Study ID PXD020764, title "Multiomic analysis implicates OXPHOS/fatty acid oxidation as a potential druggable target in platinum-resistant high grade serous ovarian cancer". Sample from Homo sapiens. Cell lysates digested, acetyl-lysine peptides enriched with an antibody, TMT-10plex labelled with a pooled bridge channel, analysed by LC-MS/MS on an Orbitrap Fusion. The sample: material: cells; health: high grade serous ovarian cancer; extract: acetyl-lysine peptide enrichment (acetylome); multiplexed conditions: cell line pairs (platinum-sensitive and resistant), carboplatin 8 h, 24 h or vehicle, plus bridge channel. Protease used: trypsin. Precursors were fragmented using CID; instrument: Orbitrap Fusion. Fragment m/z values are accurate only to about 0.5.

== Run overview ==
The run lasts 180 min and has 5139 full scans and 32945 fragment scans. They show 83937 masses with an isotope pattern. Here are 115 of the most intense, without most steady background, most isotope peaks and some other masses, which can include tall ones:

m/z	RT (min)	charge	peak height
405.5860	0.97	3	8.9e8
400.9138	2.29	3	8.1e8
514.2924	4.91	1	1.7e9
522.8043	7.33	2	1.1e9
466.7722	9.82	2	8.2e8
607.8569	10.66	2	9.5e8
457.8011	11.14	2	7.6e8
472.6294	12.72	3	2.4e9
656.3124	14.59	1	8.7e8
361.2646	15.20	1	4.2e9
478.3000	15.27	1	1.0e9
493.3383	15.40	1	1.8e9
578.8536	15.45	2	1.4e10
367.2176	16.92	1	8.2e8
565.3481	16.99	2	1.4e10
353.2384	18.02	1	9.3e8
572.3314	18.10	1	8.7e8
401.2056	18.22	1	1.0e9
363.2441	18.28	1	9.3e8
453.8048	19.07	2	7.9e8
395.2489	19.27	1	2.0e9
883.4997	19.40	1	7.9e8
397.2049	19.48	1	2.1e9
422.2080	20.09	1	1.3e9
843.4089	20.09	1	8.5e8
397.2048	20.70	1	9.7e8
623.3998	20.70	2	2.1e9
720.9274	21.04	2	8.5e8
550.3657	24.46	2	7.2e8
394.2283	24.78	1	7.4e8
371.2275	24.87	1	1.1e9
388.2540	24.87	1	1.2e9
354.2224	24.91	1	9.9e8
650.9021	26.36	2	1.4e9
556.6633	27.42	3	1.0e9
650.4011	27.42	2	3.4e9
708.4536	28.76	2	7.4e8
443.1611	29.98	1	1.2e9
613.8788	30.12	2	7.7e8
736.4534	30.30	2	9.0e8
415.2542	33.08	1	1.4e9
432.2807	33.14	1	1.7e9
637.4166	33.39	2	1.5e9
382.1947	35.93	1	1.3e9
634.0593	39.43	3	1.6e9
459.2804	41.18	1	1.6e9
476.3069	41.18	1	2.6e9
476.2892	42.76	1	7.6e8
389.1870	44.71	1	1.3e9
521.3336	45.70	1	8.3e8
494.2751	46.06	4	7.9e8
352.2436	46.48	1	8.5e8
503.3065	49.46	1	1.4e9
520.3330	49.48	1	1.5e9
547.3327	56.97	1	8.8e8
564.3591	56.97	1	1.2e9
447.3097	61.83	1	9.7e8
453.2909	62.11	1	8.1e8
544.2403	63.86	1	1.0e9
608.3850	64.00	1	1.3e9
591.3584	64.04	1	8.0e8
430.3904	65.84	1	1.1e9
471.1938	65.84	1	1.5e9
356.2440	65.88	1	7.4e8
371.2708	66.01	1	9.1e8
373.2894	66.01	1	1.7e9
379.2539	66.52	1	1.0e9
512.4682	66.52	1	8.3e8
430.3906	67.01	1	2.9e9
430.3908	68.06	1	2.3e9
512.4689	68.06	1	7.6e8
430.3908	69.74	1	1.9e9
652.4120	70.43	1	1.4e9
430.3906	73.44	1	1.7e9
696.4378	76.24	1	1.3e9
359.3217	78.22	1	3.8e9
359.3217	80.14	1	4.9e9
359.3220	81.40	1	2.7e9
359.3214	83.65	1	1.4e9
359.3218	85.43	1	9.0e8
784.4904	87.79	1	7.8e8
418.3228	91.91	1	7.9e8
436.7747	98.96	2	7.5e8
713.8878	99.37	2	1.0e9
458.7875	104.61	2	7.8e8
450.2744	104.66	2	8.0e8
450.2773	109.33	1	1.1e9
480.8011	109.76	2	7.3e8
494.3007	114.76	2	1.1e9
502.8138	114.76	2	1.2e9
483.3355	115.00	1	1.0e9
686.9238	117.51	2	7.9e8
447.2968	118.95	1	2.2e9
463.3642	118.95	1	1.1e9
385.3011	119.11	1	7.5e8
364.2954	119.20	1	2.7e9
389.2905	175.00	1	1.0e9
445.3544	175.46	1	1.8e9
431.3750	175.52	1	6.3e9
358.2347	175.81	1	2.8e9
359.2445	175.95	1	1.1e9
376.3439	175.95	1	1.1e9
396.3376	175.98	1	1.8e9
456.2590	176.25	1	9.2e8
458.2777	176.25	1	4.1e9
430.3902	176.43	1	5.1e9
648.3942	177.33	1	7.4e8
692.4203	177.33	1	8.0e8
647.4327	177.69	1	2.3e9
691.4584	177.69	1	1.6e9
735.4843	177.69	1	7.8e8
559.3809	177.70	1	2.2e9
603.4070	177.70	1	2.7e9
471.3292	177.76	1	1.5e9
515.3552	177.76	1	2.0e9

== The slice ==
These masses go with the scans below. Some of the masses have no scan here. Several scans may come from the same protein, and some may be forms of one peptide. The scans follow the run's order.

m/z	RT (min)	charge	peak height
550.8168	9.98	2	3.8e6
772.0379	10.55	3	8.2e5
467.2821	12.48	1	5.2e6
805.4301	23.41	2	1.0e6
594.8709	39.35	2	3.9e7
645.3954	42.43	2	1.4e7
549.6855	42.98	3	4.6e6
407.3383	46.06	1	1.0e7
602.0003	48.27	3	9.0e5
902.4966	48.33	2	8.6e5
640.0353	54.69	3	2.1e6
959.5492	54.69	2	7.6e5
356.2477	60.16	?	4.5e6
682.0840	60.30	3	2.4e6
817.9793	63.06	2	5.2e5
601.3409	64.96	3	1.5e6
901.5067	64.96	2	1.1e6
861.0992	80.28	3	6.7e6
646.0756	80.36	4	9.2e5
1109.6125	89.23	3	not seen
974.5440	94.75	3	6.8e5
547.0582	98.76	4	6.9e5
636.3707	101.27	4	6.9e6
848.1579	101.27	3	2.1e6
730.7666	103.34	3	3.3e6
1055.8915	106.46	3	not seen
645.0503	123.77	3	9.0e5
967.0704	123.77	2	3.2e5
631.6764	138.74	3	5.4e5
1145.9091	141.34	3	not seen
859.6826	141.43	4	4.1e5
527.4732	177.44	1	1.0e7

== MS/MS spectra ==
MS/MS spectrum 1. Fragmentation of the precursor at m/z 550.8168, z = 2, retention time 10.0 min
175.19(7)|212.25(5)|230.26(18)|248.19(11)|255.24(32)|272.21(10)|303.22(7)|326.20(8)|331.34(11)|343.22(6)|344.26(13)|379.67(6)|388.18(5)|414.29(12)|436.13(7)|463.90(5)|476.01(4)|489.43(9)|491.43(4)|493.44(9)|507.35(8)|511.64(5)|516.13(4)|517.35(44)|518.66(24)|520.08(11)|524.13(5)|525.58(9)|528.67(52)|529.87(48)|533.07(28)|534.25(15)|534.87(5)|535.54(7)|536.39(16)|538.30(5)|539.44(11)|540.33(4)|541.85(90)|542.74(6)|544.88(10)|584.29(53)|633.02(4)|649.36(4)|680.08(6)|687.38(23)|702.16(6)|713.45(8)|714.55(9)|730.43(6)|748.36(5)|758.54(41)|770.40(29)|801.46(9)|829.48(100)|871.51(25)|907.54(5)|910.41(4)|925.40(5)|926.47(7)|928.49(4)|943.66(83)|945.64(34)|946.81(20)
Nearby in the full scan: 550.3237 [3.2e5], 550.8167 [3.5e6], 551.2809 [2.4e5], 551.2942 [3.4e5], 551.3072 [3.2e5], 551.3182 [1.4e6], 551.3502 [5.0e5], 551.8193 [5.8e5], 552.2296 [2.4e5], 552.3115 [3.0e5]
Peaks accounted for: 175.19 y1; 272.21 y2; 303.22 a1; 326.20 y3-NH3; 331.34 b1; 343.22 y3; 344.26 b4^2; 388.18 b2; 414.29 y4; 489.43 a3; 517.35 b3; 541.85 parent-H2O^2; 584.29 y5; 687.38 b4; 713.45 y6; 730.43 a5; 758.54 b5; 770.40 y7; 801.46 a6; 829.48 b6; 926.47 b7
Ranked matches: {"[+229.1629]-TGEK[+42.0106]AAPR": 0.99}
From: Histone-lysine N-methyltransferase 2C (KMT2C, Q8NEZ4)

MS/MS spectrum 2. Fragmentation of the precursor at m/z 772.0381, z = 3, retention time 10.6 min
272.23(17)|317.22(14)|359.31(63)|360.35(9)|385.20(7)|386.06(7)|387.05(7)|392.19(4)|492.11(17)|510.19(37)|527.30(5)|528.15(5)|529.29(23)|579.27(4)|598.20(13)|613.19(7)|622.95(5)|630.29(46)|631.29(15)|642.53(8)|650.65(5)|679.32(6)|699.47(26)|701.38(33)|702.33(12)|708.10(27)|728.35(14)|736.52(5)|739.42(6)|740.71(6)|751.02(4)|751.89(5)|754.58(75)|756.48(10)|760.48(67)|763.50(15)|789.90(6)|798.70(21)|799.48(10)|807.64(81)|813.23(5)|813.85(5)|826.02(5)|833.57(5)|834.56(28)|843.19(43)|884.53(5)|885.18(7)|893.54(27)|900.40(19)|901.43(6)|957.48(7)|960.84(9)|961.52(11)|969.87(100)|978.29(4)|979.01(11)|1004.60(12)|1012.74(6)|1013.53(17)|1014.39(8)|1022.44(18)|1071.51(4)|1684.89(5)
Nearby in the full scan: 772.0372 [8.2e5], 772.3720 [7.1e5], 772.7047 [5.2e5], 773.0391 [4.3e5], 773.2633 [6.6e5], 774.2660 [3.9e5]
Peaks accounted for: 272.23 y2; 317.22 b1; 359.31 y3; 360.35 y3 M+1; 510.19 b4-H2O; 527.30 b12-H2O^2; 528.15 b4; 529.29 y4; 630.29 y5; 631.29 y5 M+1; 650.65 b14^2; 679.32 y12^2; 701.38 y6; 702.33 y6 M+1; 708.10 y13^2 or b15^2; 728.35 a8; 756.48 b8; 807.64 b17^2; 813.23 b9; 843.19 b18^2; 884.53 b19-H2O^2; 893.54 b19^2; 900.40 y8 or b10; 957.48 b11; 969.87 b20-H2O^2 or b20-NH3^2; 1022.44 b21^2; 1071.51 b12; 1684.89 b18
Ranked matches: {"[+229.1629]-SPGGGGGGGSGNDNNQAATK[+42.0106]SPR": 0.99}
From: CREB/ATF bZIP transcription factor (CREBZF, Q9NS37)

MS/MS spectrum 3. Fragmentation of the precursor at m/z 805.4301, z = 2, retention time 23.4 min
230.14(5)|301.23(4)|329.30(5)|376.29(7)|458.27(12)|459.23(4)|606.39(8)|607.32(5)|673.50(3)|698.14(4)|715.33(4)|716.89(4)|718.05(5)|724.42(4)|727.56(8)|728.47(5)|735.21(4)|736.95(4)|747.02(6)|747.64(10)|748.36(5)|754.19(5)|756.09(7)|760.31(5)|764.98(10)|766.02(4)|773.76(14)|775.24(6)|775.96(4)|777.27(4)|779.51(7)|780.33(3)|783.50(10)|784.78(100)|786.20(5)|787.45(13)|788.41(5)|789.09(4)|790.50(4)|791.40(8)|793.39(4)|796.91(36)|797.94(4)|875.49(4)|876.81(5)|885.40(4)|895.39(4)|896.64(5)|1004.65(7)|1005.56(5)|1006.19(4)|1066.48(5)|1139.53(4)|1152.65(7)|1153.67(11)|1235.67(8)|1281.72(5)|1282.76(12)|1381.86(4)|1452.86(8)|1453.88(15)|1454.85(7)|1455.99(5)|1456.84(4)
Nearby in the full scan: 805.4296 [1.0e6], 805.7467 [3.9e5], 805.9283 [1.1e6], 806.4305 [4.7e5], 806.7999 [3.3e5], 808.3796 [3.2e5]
Peaks accounted for: 301.23 a1; 329.30 b1; 376.29 y1; 458.27 b2; 459.23 b2 M+1; 606.39 y3; 715.33 b4; 796.91 parent-H2O^2; 875.49 b5; 895.39 y5; 1004.65 b6; 1005.56 b6 M+1; 1152.65 y7; 1281.72 y8
Ranked matches: {"[+229.1629]-VESK[+42.0106]C[+57.0215]ETEK[+229.1629]": 0.98}
From: Histone-lysine N-methyltransferase 2C (KMT2C, Q8NEZ4)

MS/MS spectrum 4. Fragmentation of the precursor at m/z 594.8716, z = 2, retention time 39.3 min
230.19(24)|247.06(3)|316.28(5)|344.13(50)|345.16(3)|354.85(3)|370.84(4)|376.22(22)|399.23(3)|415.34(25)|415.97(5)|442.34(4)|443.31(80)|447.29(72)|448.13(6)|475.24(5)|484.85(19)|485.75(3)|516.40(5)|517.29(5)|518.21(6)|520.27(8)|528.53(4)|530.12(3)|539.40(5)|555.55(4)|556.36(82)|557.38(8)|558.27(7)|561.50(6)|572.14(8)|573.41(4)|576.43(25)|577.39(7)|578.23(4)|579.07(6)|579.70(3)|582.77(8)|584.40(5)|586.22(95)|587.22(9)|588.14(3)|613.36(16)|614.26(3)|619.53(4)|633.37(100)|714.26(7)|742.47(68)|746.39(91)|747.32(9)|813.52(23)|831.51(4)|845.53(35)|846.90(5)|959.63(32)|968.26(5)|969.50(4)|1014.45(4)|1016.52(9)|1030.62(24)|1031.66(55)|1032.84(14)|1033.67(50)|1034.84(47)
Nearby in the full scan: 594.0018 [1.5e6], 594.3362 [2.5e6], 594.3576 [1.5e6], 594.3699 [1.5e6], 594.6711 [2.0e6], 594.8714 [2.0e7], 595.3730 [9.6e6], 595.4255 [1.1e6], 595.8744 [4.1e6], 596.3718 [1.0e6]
Peaks accounted for: 316.28 a1; 344.13 b1; 376.22 y1; 415.34 a2; 443.31 b2; 447.29 y2; 448.13 y2 M+1; 539.40 b3-NH3; 556.36 b3; 557.38 b3 M+1; 576.43 y3; 577.39 y3 M+1; 586.22 parent-H2O^2; 613.36 b4; 614.26 b4 M+1; 633.37 y4; 742.47 b5; 746.39 y5; 747.32 y5 M+1; 813.52 b6; 845.53 y6
Ranked matches: {"[+229.1629]-NVLGEAK[+229.1629]": 0.99}
From: Immunoglobulin G-binding protein A (spa, P38507, Staphylococcus aureus), a common contaminant

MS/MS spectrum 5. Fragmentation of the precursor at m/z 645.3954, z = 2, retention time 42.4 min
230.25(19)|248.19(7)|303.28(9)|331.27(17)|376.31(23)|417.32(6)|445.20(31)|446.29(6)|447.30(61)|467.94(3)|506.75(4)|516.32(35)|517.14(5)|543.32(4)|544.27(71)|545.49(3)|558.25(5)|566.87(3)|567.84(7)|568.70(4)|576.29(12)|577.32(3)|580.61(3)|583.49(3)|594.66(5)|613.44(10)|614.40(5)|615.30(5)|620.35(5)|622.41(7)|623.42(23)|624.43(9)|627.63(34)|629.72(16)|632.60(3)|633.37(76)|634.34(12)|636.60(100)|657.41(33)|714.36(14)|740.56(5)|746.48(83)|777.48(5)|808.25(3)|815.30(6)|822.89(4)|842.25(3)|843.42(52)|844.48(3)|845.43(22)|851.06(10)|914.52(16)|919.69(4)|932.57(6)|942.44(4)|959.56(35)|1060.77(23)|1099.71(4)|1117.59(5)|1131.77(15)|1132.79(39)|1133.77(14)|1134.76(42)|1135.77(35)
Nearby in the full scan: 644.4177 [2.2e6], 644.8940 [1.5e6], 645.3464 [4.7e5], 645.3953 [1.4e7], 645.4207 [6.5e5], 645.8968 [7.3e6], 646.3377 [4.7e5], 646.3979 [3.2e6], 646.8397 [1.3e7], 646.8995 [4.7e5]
Relative to scan 4, the neutral mass is about 101.05 Da heavier. Shared peaks include that scan's y1, y2, y3, y4, y5 and y6. Shifted by that mass: scan 4's b1 to 445.20 (b2 here), b2 to 544.27 (b3 here), b3 to 657.41 (b4 here), b4 to 714.36 (b5 here), b5 to 843.42 (b6 here).
Peaks accounted for: 303.28 a1; 331.27 b1; 376.31 y1; 417.32 a2; 445.20 b2; 446.29 b2 M+1; 447.30 y2; 516.32 a3; 544.27 b3; 558.25 y3-H2O; 576.29 y3; 577.32 y3 M+1; 615.30 y4-H2O; 633.37 y4; 634.34 y4 M+1; 636.60 parent-H2O^2; 657.41 b4; 714.36 b5; 746.48 y5; 843.42 b6; 844.48 b6 M+1; 845.43 y6; 914.52 b7; 959.56 y7
Ranked matches: {"[+229.1629]-TNVLGEAK[+229.1629]": 0.99}
From: Immunoglobulin G-binding protein A (spa, P38507, Staphylococcus aureus), a common contaminant

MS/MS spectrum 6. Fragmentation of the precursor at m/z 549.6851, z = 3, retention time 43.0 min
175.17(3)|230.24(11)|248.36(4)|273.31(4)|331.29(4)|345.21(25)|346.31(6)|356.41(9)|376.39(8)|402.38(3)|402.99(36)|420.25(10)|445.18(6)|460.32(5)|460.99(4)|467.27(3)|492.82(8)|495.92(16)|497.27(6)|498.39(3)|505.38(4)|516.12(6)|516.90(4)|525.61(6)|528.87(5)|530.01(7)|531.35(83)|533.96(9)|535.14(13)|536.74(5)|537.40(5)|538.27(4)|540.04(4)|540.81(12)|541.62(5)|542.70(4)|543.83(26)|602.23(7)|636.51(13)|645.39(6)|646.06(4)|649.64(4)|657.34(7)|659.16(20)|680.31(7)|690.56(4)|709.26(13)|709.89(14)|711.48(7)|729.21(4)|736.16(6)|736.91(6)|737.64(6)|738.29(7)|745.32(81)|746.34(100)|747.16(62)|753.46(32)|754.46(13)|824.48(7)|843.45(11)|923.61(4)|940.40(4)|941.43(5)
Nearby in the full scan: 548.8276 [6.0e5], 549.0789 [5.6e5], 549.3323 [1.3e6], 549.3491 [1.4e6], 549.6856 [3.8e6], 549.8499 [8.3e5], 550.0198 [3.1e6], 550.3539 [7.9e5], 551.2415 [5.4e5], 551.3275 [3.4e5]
Relative to scan 5, this peptide measures about 357.26 Da heavier. The peaks in common include that scan's b1, b2, b4, b6 and y1.
Peaks accounted for: 331.29 b1; 376.39 y1; 402.99 y3^2; 445.18 b2; 467.27 y4^2; 495.92 y5^2; 636.51 b8^2; 657.34 b4; 659.16 y8^2; 843.45 b6
Ranked matches: {"[+229.1629]-TNVLGEAK[+229.1629]K[+229.1629]": 0.70, "something unlisted": 0.30}
From: Immunoglobulin G-binding protein A (spa, P38507, Staphylococcus aureus), a common contaminant, if the peptide is right

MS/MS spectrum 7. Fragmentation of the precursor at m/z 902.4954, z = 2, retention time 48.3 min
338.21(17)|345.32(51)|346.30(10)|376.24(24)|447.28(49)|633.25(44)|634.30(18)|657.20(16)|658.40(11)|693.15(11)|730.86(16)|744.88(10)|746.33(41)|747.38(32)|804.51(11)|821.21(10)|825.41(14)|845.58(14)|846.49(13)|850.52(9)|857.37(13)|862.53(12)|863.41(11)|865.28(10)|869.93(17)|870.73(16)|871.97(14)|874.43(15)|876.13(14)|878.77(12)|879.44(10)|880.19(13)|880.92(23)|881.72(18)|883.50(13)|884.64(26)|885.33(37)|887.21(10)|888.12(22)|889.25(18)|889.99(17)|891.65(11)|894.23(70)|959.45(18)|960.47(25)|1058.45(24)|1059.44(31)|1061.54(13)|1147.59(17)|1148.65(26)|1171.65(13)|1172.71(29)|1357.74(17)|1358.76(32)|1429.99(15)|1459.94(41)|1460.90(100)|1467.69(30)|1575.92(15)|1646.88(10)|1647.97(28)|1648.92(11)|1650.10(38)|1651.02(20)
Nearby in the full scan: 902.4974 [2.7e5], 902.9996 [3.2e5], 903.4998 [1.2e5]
Relative to scan 5, this peptide measures about 514.20 Da heavier. Shared peaks include that scan's y1, y2, y4, y5 and y6. Shifted by that mass: scan 5's b3 to 1058.45 (b8 here), b4 to 1171.65 (b9 here), b6 to 1357.74 (b11 here).
Peaks accounted for: 345.32 b1; 376.24 y1; 447.28 y2; 633.25 y4; 634.30 y4 M+1; 657.20 b4; 746.33 y5; 845.58 y6; 959.45 b7 or y7; 1058.45 b8; 1147.59 y9; 1171.65 b9; 1357.74 b11; 1459.94 y12
Ranked matches: {"[+229.1629]-DPSQSTNVLGEAK[+229.1629]": 0.99}
From: Immunoglobulin G-binding protein A (spa, P38507, Staphylococcus aureus), a common contaminant

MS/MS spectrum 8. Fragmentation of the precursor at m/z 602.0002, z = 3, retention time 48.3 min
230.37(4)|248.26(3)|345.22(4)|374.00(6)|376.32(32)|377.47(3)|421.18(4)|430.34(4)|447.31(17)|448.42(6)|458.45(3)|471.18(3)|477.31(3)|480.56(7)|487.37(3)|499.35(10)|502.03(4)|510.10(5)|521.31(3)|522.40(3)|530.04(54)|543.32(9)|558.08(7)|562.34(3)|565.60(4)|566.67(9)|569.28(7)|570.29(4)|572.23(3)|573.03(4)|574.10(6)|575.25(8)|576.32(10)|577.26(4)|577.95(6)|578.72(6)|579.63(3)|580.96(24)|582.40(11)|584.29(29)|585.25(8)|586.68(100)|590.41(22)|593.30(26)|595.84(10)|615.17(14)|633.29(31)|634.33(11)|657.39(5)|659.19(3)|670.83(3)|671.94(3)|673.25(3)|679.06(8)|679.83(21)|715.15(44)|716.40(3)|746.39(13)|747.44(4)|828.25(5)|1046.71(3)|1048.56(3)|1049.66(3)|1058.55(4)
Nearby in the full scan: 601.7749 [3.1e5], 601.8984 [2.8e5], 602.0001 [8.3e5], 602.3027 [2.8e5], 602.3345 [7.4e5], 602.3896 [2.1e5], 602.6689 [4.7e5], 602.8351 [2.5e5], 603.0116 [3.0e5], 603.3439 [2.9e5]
The same neutral mass as scan 7, in a different charge state and at about the same time. The peaks in common include that scan's b1, b4, b8, y1, y2, y4 and y5.
Peaks accounted for: 345.22 b1; 376.32 y1; 377.47 y1 M+1; 447.31 y2; 448.42 y2 M+1; 530.04 b8^2; 576.32 y3; 586.68 b9^2; 615.17 b10^2; 633.29 y4; 634.33 y4 M+1; 657.39 b4; 679.83 b11^2; 715.15 b12^2; 746.39 y5; 747.44 y5 M+1; 1058.55 b8
Ranked matches: {"[+229.1629]-DPSQSTNVLGEAK[+229.1629]": 0.99}
From: Immunoglobulin G-binding protein A (spa, P38507, Staphylococcus aureus), a common contaminant

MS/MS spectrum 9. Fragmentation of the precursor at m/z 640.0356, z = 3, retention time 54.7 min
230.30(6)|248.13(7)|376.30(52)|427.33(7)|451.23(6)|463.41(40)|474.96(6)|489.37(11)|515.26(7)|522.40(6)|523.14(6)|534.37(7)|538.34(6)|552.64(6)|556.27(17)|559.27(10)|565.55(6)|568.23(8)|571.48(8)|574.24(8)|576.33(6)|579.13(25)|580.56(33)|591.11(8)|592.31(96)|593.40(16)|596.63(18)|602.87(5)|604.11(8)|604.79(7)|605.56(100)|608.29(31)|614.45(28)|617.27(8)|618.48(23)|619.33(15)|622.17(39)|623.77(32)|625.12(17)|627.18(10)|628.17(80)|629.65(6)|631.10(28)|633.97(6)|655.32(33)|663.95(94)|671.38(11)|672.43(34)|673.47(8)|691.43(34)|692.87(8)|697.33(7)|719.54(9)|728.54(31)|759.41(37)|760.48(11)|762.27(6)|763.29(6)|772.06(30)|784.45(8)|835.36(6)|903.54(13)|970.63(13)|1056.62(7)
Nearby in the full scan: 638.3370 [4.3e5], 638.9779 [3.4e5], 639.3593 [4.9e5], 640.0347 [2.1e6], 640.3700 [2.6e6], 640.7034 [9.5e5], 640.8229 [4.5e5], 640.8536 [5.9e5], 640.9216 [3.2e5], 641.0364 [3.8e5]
Peaks accounted for: 376.30 y1; 463.41 y2; 474.96 y6^2; 559.27 b3; 571.48 y8-H2O^2; 580.56 y8^2; 592.31 y3; 593.40 y3 M+1; 605.56 b9-H2O^2; 614.45 b9^2; 623.77 y9^2; 663.95 b10^2; 671.38 y10-H2O^2; 672.43 b4; 691.43 y4; 719.54 b11-H2O^2; 728.54 b11^2; 759.41 b5; 760.48 b5 M+1; 772.06 b12^2; 970.63 b7
Ranked matches: {"[+229.1629]-TEVLSPNSK[+42.0106]VESK[+229.1629]": 0.99}
From: Histone-lysine N-methyltransferase 2C (KMT2C, Q8NEZ4)

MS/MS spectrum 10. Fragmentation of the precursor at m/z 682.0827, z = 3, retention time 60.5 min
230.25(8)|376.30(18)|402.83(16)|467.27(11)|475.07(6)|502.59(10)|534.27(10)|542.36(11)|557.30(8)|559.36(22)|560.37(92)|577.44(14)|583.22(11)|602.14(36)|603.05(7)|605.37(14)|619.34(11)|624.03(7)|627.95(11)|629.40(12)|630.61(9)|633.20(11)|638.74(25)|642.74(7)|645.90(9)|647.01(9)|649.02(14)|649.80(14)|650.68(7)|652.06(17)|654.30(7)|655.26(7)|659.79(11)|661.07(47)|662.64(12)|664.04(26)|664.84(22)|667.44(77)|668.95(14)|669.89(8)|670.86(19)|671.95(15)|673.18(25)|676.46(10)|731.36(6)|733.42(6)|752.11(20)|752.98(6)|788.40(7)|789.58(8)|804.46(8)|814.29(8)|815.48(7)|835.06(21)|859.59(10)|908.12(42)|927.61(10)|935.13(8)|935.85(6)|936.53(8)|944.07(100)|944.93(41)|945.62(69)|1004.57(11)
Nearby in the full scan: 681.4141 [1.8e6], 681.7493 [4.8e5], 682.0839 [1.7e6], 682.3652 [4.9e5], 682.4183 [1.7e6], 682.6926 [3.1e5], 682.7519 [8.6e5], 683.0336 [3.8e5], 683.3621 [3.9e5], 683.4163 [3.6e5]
Peaks accounted for: 376.30 y1; 402.83 y3^2; 542.36 b3; 559.36 y6^2; 629.40 b4; 673.18 y8^2; 676.46 parent-H2O^3; 733.42 y2; 752.11 y10^2; 804.46 y3; 814.29 b6; 835.06 b12^2; 859.59 y12^2; 927.61 b7; 1004.57 y5
Ranked matches: {"[+229.1629]-PSQSANLLAEAK[+229.1629]K[+229.1629]": 0.99}
From: Immunoglobulin G-binding protein A (spa, P38507, Staphylococcus aureus), a common contaminant

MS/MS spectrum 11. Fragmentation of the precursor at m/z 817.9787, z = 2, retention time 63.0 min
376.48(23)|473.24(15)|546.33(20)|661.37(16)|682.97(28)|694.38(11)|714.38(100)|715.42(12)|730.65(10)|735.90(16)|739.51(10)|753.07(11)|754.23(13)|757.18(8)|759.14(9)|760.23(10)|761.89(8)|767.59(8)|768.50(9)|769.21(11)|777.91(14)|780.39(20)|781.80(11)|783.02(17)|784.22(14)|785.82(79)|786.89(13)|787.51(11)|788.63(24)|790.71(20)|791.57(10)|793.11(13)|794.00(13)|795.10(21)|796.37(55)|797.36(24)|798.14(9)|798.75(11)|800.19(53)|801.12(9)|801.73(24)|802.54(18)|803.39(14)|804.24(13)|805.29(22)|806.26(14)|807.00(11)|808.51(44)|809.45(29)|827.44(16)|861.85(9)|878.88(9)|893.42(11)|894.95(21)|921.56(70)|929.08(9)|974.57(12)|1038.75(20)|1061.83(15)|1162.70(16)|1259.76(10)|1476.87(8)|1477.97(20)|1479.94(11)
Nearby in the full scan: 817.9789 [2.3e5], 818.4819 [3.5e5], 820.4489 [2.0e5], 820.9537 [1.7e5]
Peaks accounted for: 376.48 y1; 473.24 b2; 546.33 y2 or a3; 661.37 b4; 714.38 y4; 715.42 y4 M+1; 808.51 b5; 809.45 b5 M+1; 827.44 y5; 921.56 b6; 974.57 y6; 1061.83 y7; 1162.70 y8; 1259.76 b9
Ranked matches: {"[+229.1629]-NETSFLPAK[+42.0106]K[+229.1629]": 0.99}
From: ATP-dependent DNA helicase DDX31 (DDX31, Q9H8H2)

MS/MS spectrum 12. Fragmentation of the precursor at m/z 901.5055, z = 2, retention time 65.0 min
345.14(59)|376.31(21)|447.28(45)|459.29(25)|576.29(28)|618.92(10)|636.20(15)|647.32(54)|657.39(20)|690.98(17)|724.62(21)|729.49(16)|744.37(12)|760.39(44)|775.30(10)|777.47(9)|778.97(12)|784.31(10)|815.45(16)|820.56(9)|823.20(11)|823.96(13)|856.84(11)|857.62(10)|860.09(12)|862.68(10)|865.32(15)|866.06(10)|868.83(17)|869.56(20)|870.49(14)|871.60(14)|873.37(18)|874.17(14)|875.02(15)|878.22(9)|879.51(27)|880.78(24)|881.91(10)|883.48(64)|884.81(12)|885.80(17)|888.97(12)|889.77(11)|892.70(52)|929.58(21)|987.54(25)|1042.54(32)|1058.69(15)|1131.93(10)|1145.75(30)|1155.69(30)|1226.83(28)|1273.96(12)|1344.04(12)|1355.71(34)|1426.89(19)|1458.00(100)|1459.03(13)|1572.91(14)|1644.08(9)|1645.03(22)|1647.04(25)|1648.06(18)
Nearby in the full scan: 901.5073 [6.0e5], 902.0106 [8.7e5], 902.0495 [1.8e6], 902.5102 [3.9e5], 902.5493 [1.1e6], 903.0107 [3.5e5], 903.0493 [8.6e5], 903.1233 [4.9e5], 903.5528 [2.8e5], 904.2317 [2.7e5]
Peaks accounted for: 345.14 b1; 376.31 y1; 447.28 y2; 576.29 y3; 647.32 y4; 657.39 b4; 729.49 y12^2; 744.37 b5; 760.39 y5; 815.45 b6; 873.37 y6; 892.70 parent-H2O^2; 929.58 b7; 987.54 y7; 1042.54 b8; 1058.69 y8; 1145.75 y9; 1155.69 b9; 1226.83 b10; 1273.96 y10; 1355.71 b11; 1426.89 b12; 1458.00 y12; 1459.03 y12 M+1
Ranked matches: {"[+229.1629]-DPSQSANLLAEAK[+229.1629]": 0.99}
From: Immunoglobulin G-binding protein A (spa, P38507, Staphylococcus aureus), a common contaminant

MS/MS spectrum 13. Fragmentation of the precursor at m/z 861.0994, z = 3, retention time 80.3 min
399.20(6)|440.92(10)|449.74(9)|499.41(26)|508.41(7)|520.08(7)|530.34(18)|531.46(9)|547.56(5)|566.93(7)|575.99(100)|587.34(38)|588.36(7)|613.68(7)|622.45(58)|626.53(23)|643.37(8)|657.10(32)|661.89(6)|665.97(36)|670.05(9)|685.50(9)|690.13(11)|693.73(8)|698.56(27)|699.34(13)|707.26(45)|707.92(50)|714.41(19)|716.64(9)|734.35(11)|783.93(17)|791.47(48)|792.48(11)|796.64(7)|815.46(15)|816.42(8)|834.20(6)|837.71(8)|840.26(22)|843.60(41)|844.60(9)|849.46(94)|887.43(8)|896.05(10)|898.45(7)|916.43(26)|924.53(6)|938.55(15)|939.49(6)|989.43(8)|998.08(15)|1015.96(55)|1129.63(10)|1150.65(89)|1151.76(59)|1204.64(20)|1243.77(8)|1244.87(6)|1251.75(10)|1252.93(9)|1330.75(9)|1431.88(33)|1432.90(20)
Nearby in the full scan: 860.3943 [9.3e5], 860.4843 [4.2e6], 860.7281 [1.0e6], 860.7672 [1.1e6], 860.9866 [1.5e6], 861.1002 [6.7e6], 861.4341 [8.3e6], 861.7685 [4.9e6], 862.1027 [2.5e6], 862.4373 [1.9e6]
Peaks accounted for: 508.41 b9^2; 530.34 y4; 575.99 y10^2; 587.34 y5; 588.36 y5 M+1; 622.45 b11^2; 626.53 y11^2; 643.37 b5; 657.10 b12-H2O^2; 665.97 b12^2; 670.05 y12^2; 714.41 b6; 716.64 b13^2; 734.35 y6; 783.93 y14^2; 791.47 y7; 792.48 y7 M+1; 815.46 b7; 816.42 b7 M+1; 896.05 b16^2; 898.45 b8-H2O; 924.53 b17^2; 938.55 y8; 939.49 y8 M+1; 998.08 b18^2; 1129.63 b10; 1150.65 y10; 1151.76 y10 M+1; 1243.77 b11; 1244.87 b11 M+1; 1251.75 y11; 1252.93 y11 M+1; 1330.75 b12; 1431.88 b13; 1432.90 b13 M+1
Ranked matches: {"[+229.1629]-IGGDAATTVNNSTPDFGFGGQK[+42.0106]R": 0.99}
From: Far upstream element-binding protein 2 (KHSRP, Q92945)

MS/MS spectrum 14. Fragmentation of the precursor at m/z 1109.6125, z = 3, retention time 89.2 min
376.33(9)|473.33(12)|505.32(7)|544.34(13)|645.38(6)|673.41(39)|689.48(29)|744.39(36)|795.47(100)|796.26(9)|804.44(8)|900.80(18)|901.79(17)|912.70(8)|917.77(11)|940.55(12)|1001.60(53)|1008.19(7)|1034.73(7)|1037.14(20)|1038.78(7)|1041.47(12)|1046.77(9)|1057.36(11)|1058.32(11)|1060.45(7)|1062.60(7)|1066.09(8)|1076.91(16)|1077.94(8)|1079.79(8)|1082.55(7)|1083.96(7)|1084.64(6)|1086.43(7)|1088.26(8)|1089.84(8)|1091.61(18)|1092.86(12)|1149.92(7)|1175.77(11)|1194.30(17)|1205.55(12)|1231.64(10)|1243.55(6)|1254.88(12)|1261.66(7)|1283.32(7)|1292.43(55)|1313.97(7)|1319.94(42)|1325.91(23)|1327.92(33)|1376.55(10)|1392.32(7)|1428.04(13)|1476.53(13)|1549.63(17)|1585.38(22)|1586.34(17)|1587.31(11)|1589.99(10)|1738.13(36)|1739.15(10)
Peaks accounted for: 376.33 y1; 473.33 b3; 505.32 y2; 544.34 b4; 645.38 a5; 673.41 b5; 689.48 y4; 744.39 b6; 795.47 y10^2; 804.44 y5; 940.55 b8; 1001.60 y14^2; 1037.14 y15^2; 1046.77 y7; 1076.91 b18^2; 1084.64 b10; 1175.77 y8; 1194.30 y18^2; 1205.55 b20^2; 1243.55 y19^2; 1283.32 y20-H2O^2; 1292.43 y20^2; 1319.94 b22^2; 1327.92 y21^2; 1376.55 b23^2; 1392.32 y22^2; 1428.04 y23^2; 1476.53 b25^2; 1589.99 y10; 1738.13 b16; 1739.15 b16 M+1
Ranked matches: {"[+229.1629]-SGVAEAPVGSK[+42.0106]APSIDGK[+229.1629]EELDLAEK[+229.1629]": 0.99}
From: Bromodomain-containing protein 8 (BRD8, Q9H0E9)

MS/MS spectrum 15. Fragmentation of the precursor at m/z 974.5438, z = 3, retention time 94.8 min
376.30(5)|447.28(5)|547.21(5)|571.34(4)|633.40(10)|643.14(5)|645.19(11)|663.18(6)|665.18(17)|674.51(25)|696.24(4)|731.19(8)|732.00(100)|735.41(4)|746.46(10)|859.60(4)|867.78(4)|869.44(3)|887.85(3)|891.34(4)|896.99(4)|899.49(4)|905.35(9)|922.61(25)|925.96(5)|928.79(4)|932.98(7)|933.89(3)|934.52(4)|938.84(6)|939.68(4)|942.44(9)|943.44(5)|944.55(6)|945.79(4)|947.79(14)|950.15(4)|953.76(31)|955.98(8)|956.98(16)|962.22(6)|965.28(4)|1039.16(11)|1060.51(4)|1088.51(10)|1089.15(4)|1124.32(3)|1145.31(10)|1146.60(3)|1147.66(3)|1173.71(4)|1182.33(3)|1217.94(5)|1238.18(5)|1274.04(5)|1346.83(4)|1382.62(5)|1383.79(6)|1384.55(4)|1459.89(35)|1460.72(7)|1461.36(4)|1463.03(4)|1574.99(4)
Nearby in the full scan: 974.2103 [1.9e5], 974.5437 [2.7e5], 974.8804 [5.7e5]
Compared with scan 8, this peptide measures about 1117.63 Da heavier. Recurring here: scan 8's y1, y2, y4 and y5. Shifted by that mass, divided by the ion's charge: that scan's b1 to 1463.03 (b9 here), b8^2 to 1088.51 (b16^2 here), b9^2 to 1145.31 (b17^2 here), b10^2 to 1173.71 (b18^2 here), b11^2 to 1238.18 (b19^2 here).
Peaks accounted for: 376.30 y1; 447.28 y2; 633.40 y4; 674.51 b8^2; 732.00 b9^2; 746.46 y5; 922.61 b13-H2O^2; 942.44 y7-NH3; 943.44 y7-NH3 M+1; 1039.16 b15^2; 1060.51 y8; 1088.51 b16^2; 1124.32 y17^2; 1145.31 b17^2; 1173.71 b18^2; 1238.18 b19^2; 1459.89 y12; 1460.72 y12 M+1; 1463.03 b9; 1574.99 y13
Ranked matches: {"[+229.1629]-GFIQSLK[+229.1629]DDPSQSTNVLGEAK[+229.1629]": 0.99}
From: Immunoglobulin G-binding protein A (spa, P38507, Staphylococcus aureus), a common contaminant

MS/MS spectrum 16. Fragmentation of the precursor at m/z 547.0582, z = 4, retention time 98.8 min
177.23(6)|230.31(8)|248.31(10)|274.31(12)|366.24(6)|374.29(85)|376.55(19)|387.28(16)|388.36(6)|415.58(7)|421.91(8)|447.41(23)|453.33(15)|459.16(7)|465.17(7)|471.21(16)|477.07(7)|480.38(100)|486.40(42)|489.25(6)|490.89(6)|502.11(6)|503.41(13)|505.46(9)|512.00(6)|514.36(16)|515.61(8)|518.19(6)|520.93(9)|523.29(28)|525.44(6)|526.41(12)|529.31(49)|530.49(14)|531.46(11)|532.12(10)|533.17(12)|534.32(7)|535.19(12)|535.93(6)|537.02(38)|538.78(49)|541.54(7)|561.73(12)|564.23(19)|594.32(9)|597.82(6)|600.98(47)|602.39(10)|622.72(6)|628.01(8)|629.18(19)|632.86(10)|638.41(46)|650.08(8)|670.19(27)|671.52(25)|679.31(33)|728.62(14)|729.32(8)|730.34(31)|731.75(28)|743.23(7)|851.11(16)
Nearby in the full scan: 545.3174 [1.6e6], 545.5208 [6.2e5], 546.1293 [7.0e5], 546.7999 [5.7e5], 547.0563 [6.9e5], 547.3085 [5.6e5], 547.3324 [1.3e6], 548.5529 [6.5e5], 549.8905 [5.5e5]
Peaks accounted for: 274.31 y2; 387.28 y3; 486.40 y4; 514.36 b7^2; 529.31 b12^3; 538.78 y14^3; 564.23 b8^2; 638.41 b15^3; 679.31 b10^2; 728.62 b11^2; 730.34 y6
Ranked matches: {"[+229.1629]-RGEK[+42.0106]GEVVETVEDVIVR": 0.95}
From: Bromodomain-containing protein 8 (BRD8, Q9H0E9)

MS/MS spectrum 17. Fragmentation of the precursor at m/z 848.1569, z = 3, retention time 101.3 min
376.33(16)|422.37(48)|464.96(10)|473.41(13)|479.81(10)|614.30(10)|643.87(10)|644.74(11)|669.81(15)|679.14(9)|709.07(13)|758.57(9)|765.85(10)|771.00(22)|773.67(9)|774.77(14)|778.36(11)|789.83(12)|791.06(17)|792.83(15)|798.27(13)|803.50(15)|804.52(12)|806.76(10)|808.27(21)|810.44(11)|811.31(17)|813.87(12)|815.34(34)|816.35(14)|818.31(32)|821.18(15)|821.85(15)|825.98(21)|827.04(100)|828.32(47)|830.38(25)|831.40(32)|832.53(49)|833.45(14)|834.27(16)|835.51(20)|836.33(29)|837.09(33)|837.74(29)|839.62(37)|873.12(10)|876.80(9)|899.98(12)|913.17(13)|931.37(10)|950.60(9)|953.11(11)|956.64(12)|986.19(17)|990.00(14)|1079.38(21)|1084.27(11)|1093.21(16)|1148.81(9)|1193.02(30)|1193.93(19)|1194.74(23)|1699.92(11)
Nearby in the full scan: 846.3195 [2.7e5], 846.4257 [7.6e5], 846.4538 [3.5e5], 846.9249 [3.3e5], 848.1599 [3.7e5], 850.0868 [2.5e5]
Peaks accounted for: 376.33 y1; 422.37 y5^2; 464.96 b6^2; 479.81 y6^2; 644.74 y9^2; 679.14 b10^2; 709.07 y10^2; 758.57 y11^2; 792.83 b12^2; 808.27 y12^2; 899.98 b14^2; 956.64 b15^2; 986.19 y15^2; 1079.38 y17^2; 1084.27 b17^2; 1699.92 b13
Ranked matches: {"[+229.1629]-RGEK[+42.0106]GEVVETVEDVIVRK[+229.1629]": 0.99}
From: Bromodomain-containing protein 8 (BRD8, Q9H0E9)

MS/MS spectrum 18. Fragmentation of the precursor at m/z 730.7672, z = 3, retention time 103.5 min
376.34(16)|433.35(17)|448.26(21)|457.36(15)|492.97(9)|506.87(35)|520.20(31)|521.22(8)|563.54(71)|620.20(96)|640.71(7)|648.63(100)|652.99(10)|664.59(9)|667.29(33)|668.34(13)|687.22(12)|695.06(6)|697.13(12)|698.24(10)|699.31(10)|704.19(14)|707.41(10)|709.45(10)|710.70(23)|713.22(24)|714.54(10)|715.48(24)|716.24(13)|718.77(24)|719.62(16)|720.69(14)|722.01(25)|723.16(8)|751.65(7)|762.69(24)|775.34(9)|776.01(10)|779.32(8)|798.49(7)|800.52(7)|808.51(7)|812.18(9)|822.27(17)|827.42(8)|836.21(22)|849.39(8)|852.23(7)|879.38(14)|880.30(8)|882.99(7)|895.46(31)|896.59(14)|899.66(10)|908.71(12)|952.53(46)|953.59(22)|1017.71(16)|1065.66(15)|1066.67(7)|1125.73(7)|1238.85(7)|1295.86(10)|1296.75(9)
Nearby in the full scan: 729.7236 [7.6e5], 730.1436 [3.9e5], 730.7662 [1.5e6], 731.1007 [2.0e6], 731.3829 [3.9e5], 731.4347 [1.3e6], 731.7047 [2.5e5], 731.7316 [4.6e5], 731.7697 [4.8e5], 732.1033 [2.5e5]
Peaks accounted for: 376.34 y1; 433.35 y2; 448.26 y6^2 or b6-H2O^2; 457.36 b6^2; 506.87 b7^2; 520.20 y3; 521.22 y3 M+1; 563.54 b8^2; 620.20 b9^2; 648.63 b10^2; 667.29 y4; 668.34 y4 M+1; 697.13 b11^2; 762.69 b12^2; 798.49 y5; 836.21 b13^2; 879.38 b14^2; 895.46 y6; 896.59 y6 M+1; 952.53 y7; 953.59 y7 M+1; 1065.66 y8; 1066.67 y8 M+1; 1125.73 b8; 1238.85 b9; 1295.86 b10; 1296.75 b10 M+1
Ranked matches: {"[+229.1629]-TRGQIQVILGPMFSGK[+229.1629]": 0.99}
From: Thymidine kinase, cytosolic (TK1, P04183)

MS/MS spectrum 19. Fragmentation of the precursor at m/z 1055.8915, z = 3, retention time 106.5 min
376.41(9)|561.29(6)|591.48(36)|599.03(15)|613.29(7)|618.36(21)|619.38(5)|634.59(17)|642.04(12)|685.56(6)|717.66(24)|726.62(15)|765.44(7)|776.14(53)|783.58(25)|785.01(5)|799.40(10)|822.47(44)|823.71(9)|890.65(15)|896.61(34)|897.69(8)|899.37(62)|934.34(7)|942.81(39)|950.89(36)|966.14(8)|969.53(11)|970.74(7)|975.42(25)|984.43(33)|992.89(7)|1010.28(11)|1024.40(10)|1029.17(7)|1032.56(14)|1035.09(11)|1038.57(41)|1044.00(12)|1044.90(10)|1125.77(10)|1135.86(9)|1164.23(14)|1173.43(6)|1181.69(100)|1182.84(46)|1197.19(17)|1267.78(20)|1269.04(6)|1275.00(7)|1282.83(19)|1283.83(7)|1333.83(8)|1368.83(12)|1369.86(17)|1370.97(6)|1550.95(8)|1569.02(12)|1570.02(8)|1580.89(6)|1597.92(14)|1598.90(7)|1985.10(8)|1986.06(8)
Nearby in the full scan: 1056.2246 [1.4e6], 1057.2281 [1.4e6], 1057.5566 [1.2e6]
Peaks accounted for: 376.41 y1; 561.29 y3; 591.48 y9^2; 599.03 b10^2; 613.29 b4; 618.36 y4; 619.38 y4 M+1; 634.59 b11^2; 642.04 y10^2; 726.62 b13-H2O^2; 765.44 y5; 776.14 b14-H2O^2; 783.58 b5; 785.01 b14^2; 799.40 y13^2; 822.47 y6; 896.61 b6; 897.69 b6 M+1; 942.81 b17^2; 969.53 y7; 984.43 b18-H2O^2; 1032.56 b19-H2O^2; 1125.77 b9; 1135.86 y21^2; 1181.69 y9; 1182.84 y9 M+1; 1267.78 b11; 1275.00 b23^2; 1282.83 y10; 1283.83 y10 M+1; 1368.83 b12; 1369.86 y11; 1370.97 y11 M+1; 1550.95 b14-H2O; 1569.02 b14; 1570.02 b14 M+1; 1580.89 y13-NH3; 1597.92 y13; 1598.90 y13 M+1; 1985.10 b18; 1986.06 b18 M+1
Ranked matches: {"[+229.1629]-QIAAK[+42.0106]IGGDAATTVNNSTPDFGFGGQK[+229.1629]": 0.99}
From: Far upstream element-binding protein 2 (KHSRP, Q92945)

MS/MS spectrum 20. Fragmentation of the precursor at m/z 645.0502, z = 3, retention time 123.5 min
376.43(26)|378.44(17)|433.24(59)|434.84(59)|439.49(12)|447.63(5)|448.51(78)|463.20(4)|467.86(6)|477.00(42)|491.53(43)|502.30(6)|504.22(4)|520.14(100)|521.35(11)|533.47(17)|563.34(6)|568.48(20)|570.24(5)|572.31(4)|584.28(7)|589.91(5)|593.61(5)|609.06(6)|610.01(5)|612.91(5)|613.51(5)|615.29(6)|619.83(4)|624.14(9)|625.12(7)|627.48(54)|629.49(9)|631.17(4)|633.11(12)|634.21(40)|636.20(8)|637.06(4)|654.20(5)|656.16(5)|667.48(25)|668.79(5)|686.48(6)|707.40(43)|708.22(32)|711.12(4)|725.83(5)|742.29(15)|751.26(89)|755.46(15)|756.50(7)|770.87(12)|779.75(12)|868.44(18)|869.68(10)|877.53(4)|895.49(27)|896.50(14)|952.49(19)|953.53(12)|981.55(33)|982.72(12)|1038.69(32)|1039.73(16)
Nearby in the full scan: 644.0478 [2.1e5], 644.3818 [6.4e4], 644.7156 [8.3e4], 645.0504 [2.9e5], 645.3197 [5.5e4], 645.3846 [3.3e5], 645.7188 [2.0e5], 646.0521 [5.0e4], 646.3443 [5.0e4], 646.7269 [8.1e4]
Against scan 18, this peptide measures about 257.15 Da lighter. The peaks in common include that scan's y1, y2, y4, y6 and y7. Moved by the same mass, divided by the ion's charge: that scan's b7^2 to 378.44 (b5^2 here), b8 to 868.44 (b6 here), b9 to 981.55 (b7 here), b9^2 to 491.53 (b7^2 here), b10 to 1038.69 (b8 here).
Peaks accounted for: 376.43 y1; 378.44 b5^2; 433.24 y2; 448.51 y6^2; 477.00 y7^2; 491.53 b7^2; 502.30 y3-H2O; 520.14 y3 or b8^2; 533.47 y8^2; 568.48 b9^2; 589.91 y9^2; 634.21 b10^2; 667.48 y4; 707.40 b11^2; 751.26 b12^2; 755.46 b5; 756.50 b5 M+1; 779.75 b13^2; 868.44 b6; 877.53 y6-H2O; 895.49 y6; 896.50 y6 M+1; 952.49 y7; 953.53 y7 M+1; 981.55 b7; 982.72 b7 M+1; 1038.69 b8; 1039.73 b8 M+1
Ranked matches: {"[+229.1629]-GQIQVILGPMFSGK[+229.1629]": 0.99}
From: Thymidine kinase, cytosolic (TK1, P04183)

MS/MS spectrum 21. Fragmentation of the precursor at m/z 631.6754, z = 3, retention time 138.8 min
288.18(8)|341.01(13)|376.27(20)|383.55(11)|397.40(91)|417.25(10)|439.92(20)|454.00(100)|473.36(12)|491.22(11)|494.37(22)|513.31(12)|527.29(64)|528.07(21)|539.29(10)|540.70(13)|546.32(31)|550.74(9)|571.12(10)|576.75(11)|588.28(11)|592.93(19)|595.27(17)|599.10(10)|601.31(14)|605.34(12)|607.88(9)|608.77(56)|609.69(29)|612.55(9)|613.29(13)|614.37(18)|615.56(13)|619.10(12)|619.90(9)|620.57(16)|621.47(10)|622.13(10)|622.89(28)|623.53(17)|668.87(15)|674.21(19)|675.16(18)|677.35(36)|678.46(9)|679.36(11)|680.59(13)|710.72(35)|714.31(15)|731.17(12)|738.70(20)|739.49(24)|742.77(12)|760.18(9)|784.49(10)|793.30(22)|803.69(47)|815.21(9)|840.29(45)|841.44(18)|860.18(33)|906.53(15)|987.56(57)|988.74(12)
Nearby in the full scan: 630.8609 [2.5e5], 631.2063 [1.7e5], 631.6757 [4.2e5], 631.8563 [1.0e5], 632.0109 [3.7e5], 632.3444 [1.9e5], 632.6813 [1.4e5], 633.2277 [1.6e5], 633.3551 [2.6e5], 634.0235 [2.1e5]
Peaks accounted for: 288.18 y2; 341.01 b4^2; 397.40 b5^2; 417.25 y3; 454.00 b6^2; 494.37 y7^2; 527.29 b7^2; 546.32 y4; 550.74 y8^2; 608.77 b8^2; 677.35 y5; 678.46 y5 M+1; 803.69 b11^2; 840.29 y6; 841.44 y6 M+1; 860.18 b12^2; 906.53 b6; 987.56 y7; 988.74 y7 M+1
Ranked matches: {"[+229.1629]-HIAELIFYMEELR": 0.99}
From: Nck-associated protein 1 (NCKAP1, Q9Y2A7)

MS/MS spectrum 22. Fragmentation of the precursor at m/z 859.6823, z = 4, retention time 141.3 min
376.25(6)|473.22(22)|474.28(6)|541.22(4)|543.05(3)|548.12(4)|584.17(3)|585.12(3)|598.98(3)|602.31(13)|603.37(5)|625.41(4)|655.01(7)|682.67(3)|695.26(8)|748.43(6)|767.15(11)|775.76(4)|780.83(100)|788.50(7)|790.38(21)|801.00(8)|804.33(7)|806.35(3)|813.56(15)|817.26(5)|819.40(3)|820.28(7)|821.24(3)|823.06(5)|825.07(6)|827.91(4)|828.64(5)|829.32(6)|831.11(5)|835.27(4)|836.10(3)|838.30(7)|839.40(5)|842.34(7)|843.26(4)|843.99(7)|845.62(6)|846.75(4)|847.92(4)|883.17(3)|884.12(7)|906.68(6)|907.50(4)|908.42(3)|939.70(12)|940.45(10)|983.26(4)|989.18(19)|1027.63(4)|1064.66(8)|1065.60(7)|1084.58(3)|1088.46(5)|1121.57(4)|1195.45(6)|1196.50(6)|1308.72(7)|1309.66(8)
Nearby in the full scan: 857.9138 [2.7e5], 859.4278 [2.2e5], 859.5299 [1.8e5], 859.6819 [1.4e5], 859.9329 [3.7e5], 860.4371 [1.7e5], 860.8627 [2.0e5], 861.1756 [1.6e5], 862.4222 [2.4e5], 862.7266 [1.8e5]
Peaks accounted for: 376.25 y1; 473.22 y2; 474.28 y2 M+1; 602.31 y3; 603.37 y3 M+1; 788.50 y5; 838.30 b5; 1064.66 y16^2; 1195.45 b8; 1308.72 b9
Ranked matches: {"[+229.1629]-SMFNEELDLPIDDK[+42.0106]LDNQC[+57.0215]VSVEPK[+229.1629]": 0.90}
From: Histone-lysine N-methyltransferase 2C (KMT2C, Q8NEZ4)

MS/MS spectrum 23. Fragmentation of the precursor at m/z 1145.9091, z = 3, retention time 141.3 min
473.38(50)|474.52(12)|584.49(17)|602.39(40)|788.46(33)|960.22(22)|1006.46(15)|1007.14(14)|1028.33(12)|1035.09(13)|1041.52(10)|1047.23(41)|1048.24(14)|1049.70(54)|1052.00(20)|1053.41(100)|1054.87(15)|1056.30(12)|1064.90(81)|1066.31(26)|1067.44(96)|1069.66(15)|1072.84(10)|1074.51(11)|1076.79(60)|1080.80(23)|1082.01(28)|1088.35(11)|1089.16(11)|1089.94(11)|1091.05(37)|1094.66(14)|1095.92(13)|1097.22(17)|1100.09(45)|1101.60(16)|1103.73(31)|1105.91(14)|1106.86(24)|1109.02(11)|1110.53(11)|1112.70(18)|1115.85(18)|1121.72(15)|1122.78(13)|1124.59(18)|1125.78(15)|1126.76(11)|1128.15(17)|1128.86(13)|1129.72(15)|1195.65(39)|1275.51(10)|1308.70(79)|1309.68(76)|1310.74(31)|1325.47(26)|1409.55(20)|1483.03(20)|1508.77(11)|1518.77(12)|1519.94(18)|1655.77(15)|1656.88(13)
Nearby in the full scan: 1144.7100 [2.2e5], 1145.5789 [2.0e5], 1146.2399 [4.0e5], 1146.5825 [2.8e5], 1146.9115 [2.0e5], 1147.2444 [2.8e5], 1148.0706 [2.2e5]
Same neutral mass as scan 22, in a different charge state and at about the same time. The peaks in common include scan 22's b9, y2, y3, y5 and y16^2.
Peaks accounted for: 473.38 y2; 474.52 y2 M+1; 584.49 y3-H2O; 602.39 y3; 788.46 y5; 960.22 b14^2; 1064.90 y16^2; 1074.51 b16^2; 1275.51 b19^2; 1308.70 b9; 1309.68 b9 M+1; 1518.77 b11
Ranked matches: {"[+229.1629]-SMFNEELDLPIDDK[+42.0106]LDNQC[+57.0215]VSVEPK[+229.1629]": 0.90}
From: Histone-lysine N-methyltransferase 2C (KMT2C, Q8NEZ4)

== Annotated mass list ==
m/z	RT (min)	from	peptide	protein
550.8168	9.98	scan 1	[+229.1629]-TGEK[+42.0106]AAPR	KMT2C
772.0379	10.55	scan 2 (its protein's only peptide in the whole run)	[+229.1629]-SPGGGGGGGSGNDNNQAATK[+42.0106]SPR	CREBZF (rests on one peptide)
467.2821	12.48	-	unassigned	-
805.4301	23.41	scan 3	[+229.1629]-VESK[+42.0106]C[+57.0215]ETEK[+229.1629]	KMT2C
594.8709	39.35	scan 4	[+229.1629]-NVLGEAK[+229.1629]	spa of Staphylococcus aureus, a contaminant
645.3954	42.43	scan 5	[+229.1629]-TNVLGEAK[+229.1629]	spa of Staphylococcus aureus, a contaminant
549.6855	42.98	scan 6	[+229.1629]-TNVLGEAK[+229.1629]K[+229.1629] (uncertain)	spa of Staphylococcus aureus, a contaminant, if the peptide is right
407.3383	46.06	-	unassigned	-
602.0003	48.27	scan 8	[+229.1629]-DPSQSTNVLGEAK[+229.1629]	spa of Staphylococcus aureus, a contaminant
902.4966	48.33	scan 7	[+229.1629]-DPSQSTNVLGEAK[+229.1629]	spa of Staphylococcus aureus, a contaminant
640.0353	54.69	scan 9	[+229.1629]-TEVLSPNSK[+42.0106]VESK[+229.1629]	KMT2C
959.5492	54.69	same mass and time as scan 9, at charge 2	[+229.1629]-TEVLSPNSK[+42.0106]VESK[+229.1629]	KMT2C
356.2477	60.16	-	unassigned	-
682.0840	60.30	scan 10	[+229.1629]-PSQSANLLAEAK[+229.1629]K[+229.1629]	spa of Staphylococcus aureus, a contaminant
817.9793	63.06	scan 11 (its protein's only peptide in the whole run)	[+229.1629]-NETSFLPAK[+42.0106]K[+229.1629]	DDX31 (rests on one peptide)
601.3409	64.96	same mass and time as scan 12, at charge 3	[+229.1629]-DPSQSANLLAEAK[+229.1629]	spa of Staphylococcus aureus, a contaminant
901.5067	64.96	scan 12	[+229.1629]-DPSQSANLLAEAK[+229.1629]	spa of Staphylococcus aureus, a contaminant
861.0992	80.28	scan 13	[+229.1629]-IGGDAATTVNNSTPDFGFGGQK[+42.0106]R	KHSRP
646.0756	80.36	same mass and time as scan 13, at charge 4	[+229.1629]-IGGDAATTVNNSTPDFGFGGQK[+42.0106]R	KHSRP
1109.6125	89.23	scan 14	[+229.1629]-SGVAEAPVGSK[+42.0106]APSIDGK[+229.1629]EELDLAEK[+229.1629]	BRD8
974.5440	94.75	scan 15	[+229.1629]-GFIQSLK[+229.1629]DDPSQSTNVLGEAK[+229.1629]	spa of Staphylococcus aureus, a contaminant
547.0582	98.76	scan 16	[+229.1629]-RGEK[+42.0106]GEVVETVEDVIVR	BRD8
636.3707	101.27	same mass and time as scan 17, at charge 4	[+229.1629]-RGEK[+42.0106]GEVVETVEDVIVRK[+229.1629]	BRD8
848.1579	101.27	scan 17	[+229.1629]-RGEK[+42.0106]GEVVETVEDVIVRK[+229.1629]	BRD8
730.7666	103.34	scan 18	[+229.1629]-TRGQIQVILGPMFSGK[+229.1629]	TK1
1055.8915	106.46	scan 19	[+229.1629]-QIAAK[+42.0106]IGGDAATTVNNSTPDFGFGGQK[+229.1629]	KHSRP
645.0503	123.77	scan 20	[+229.1629]-GQIQVILGPMFSGK[+229.1629]	TK1
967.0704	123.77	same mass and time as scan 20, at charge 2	[+229.1629]-GQIQVILGPMFSGK[+229.1629]	TK1
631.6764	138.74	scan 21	[+229.1629]-HIAELIFYMEELR	NCKAP1
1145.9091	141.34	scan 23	[+229.1629]-SMFNEELDLPIDDK[+42.0106]LDNQC[+57.0215]VSVEPK[+229.1629]	KMT2C
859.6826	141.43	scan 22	[+229.1629]-SMFNEELDLPIDDK[+42.0106]LDNQC[+57.0215]VSVEPK[+229.1629]	KMT2C
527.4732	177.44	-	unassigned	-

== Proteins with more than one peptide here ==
- Scans 1, 3, 9, 22 and 23: 4 peptides of Histone-lysine N-methyltransferase 2C (KMT2C, Q8NEZ4). These scans cover residues 2771-2795, 2824-2841 and 3857-3864 of its 4911 residues.
- Scans 4, 5, 7, 8, 10, 12 and 15: 6 peptides of Immunoglobulin G-binding protein A (spa, P38507, Staphylococcus aureus), a common contaminant. These scans cover residues 124-144 and 190-203 of its 508 residues. Scan 6 may belong here too.
- Scans 13 and 19: 2 peptides of Far upstream element-binding protein 2 (KHSRP, Q92945). These scans cover residues 83-110 of its 711 residues.
- Scans 14, 16 and 17: 3 peptides of Bromodomain-containing protein 8 (BRD8, Q9H0E9). These scans cover residues 82-99 and 374-399 of its 1235 residues.
- Scans 18 and 20: 2 peptides of Thymidine kinase, cytosolic (TK1, P04183). These scans cover residues 17-32 of its 234 residues.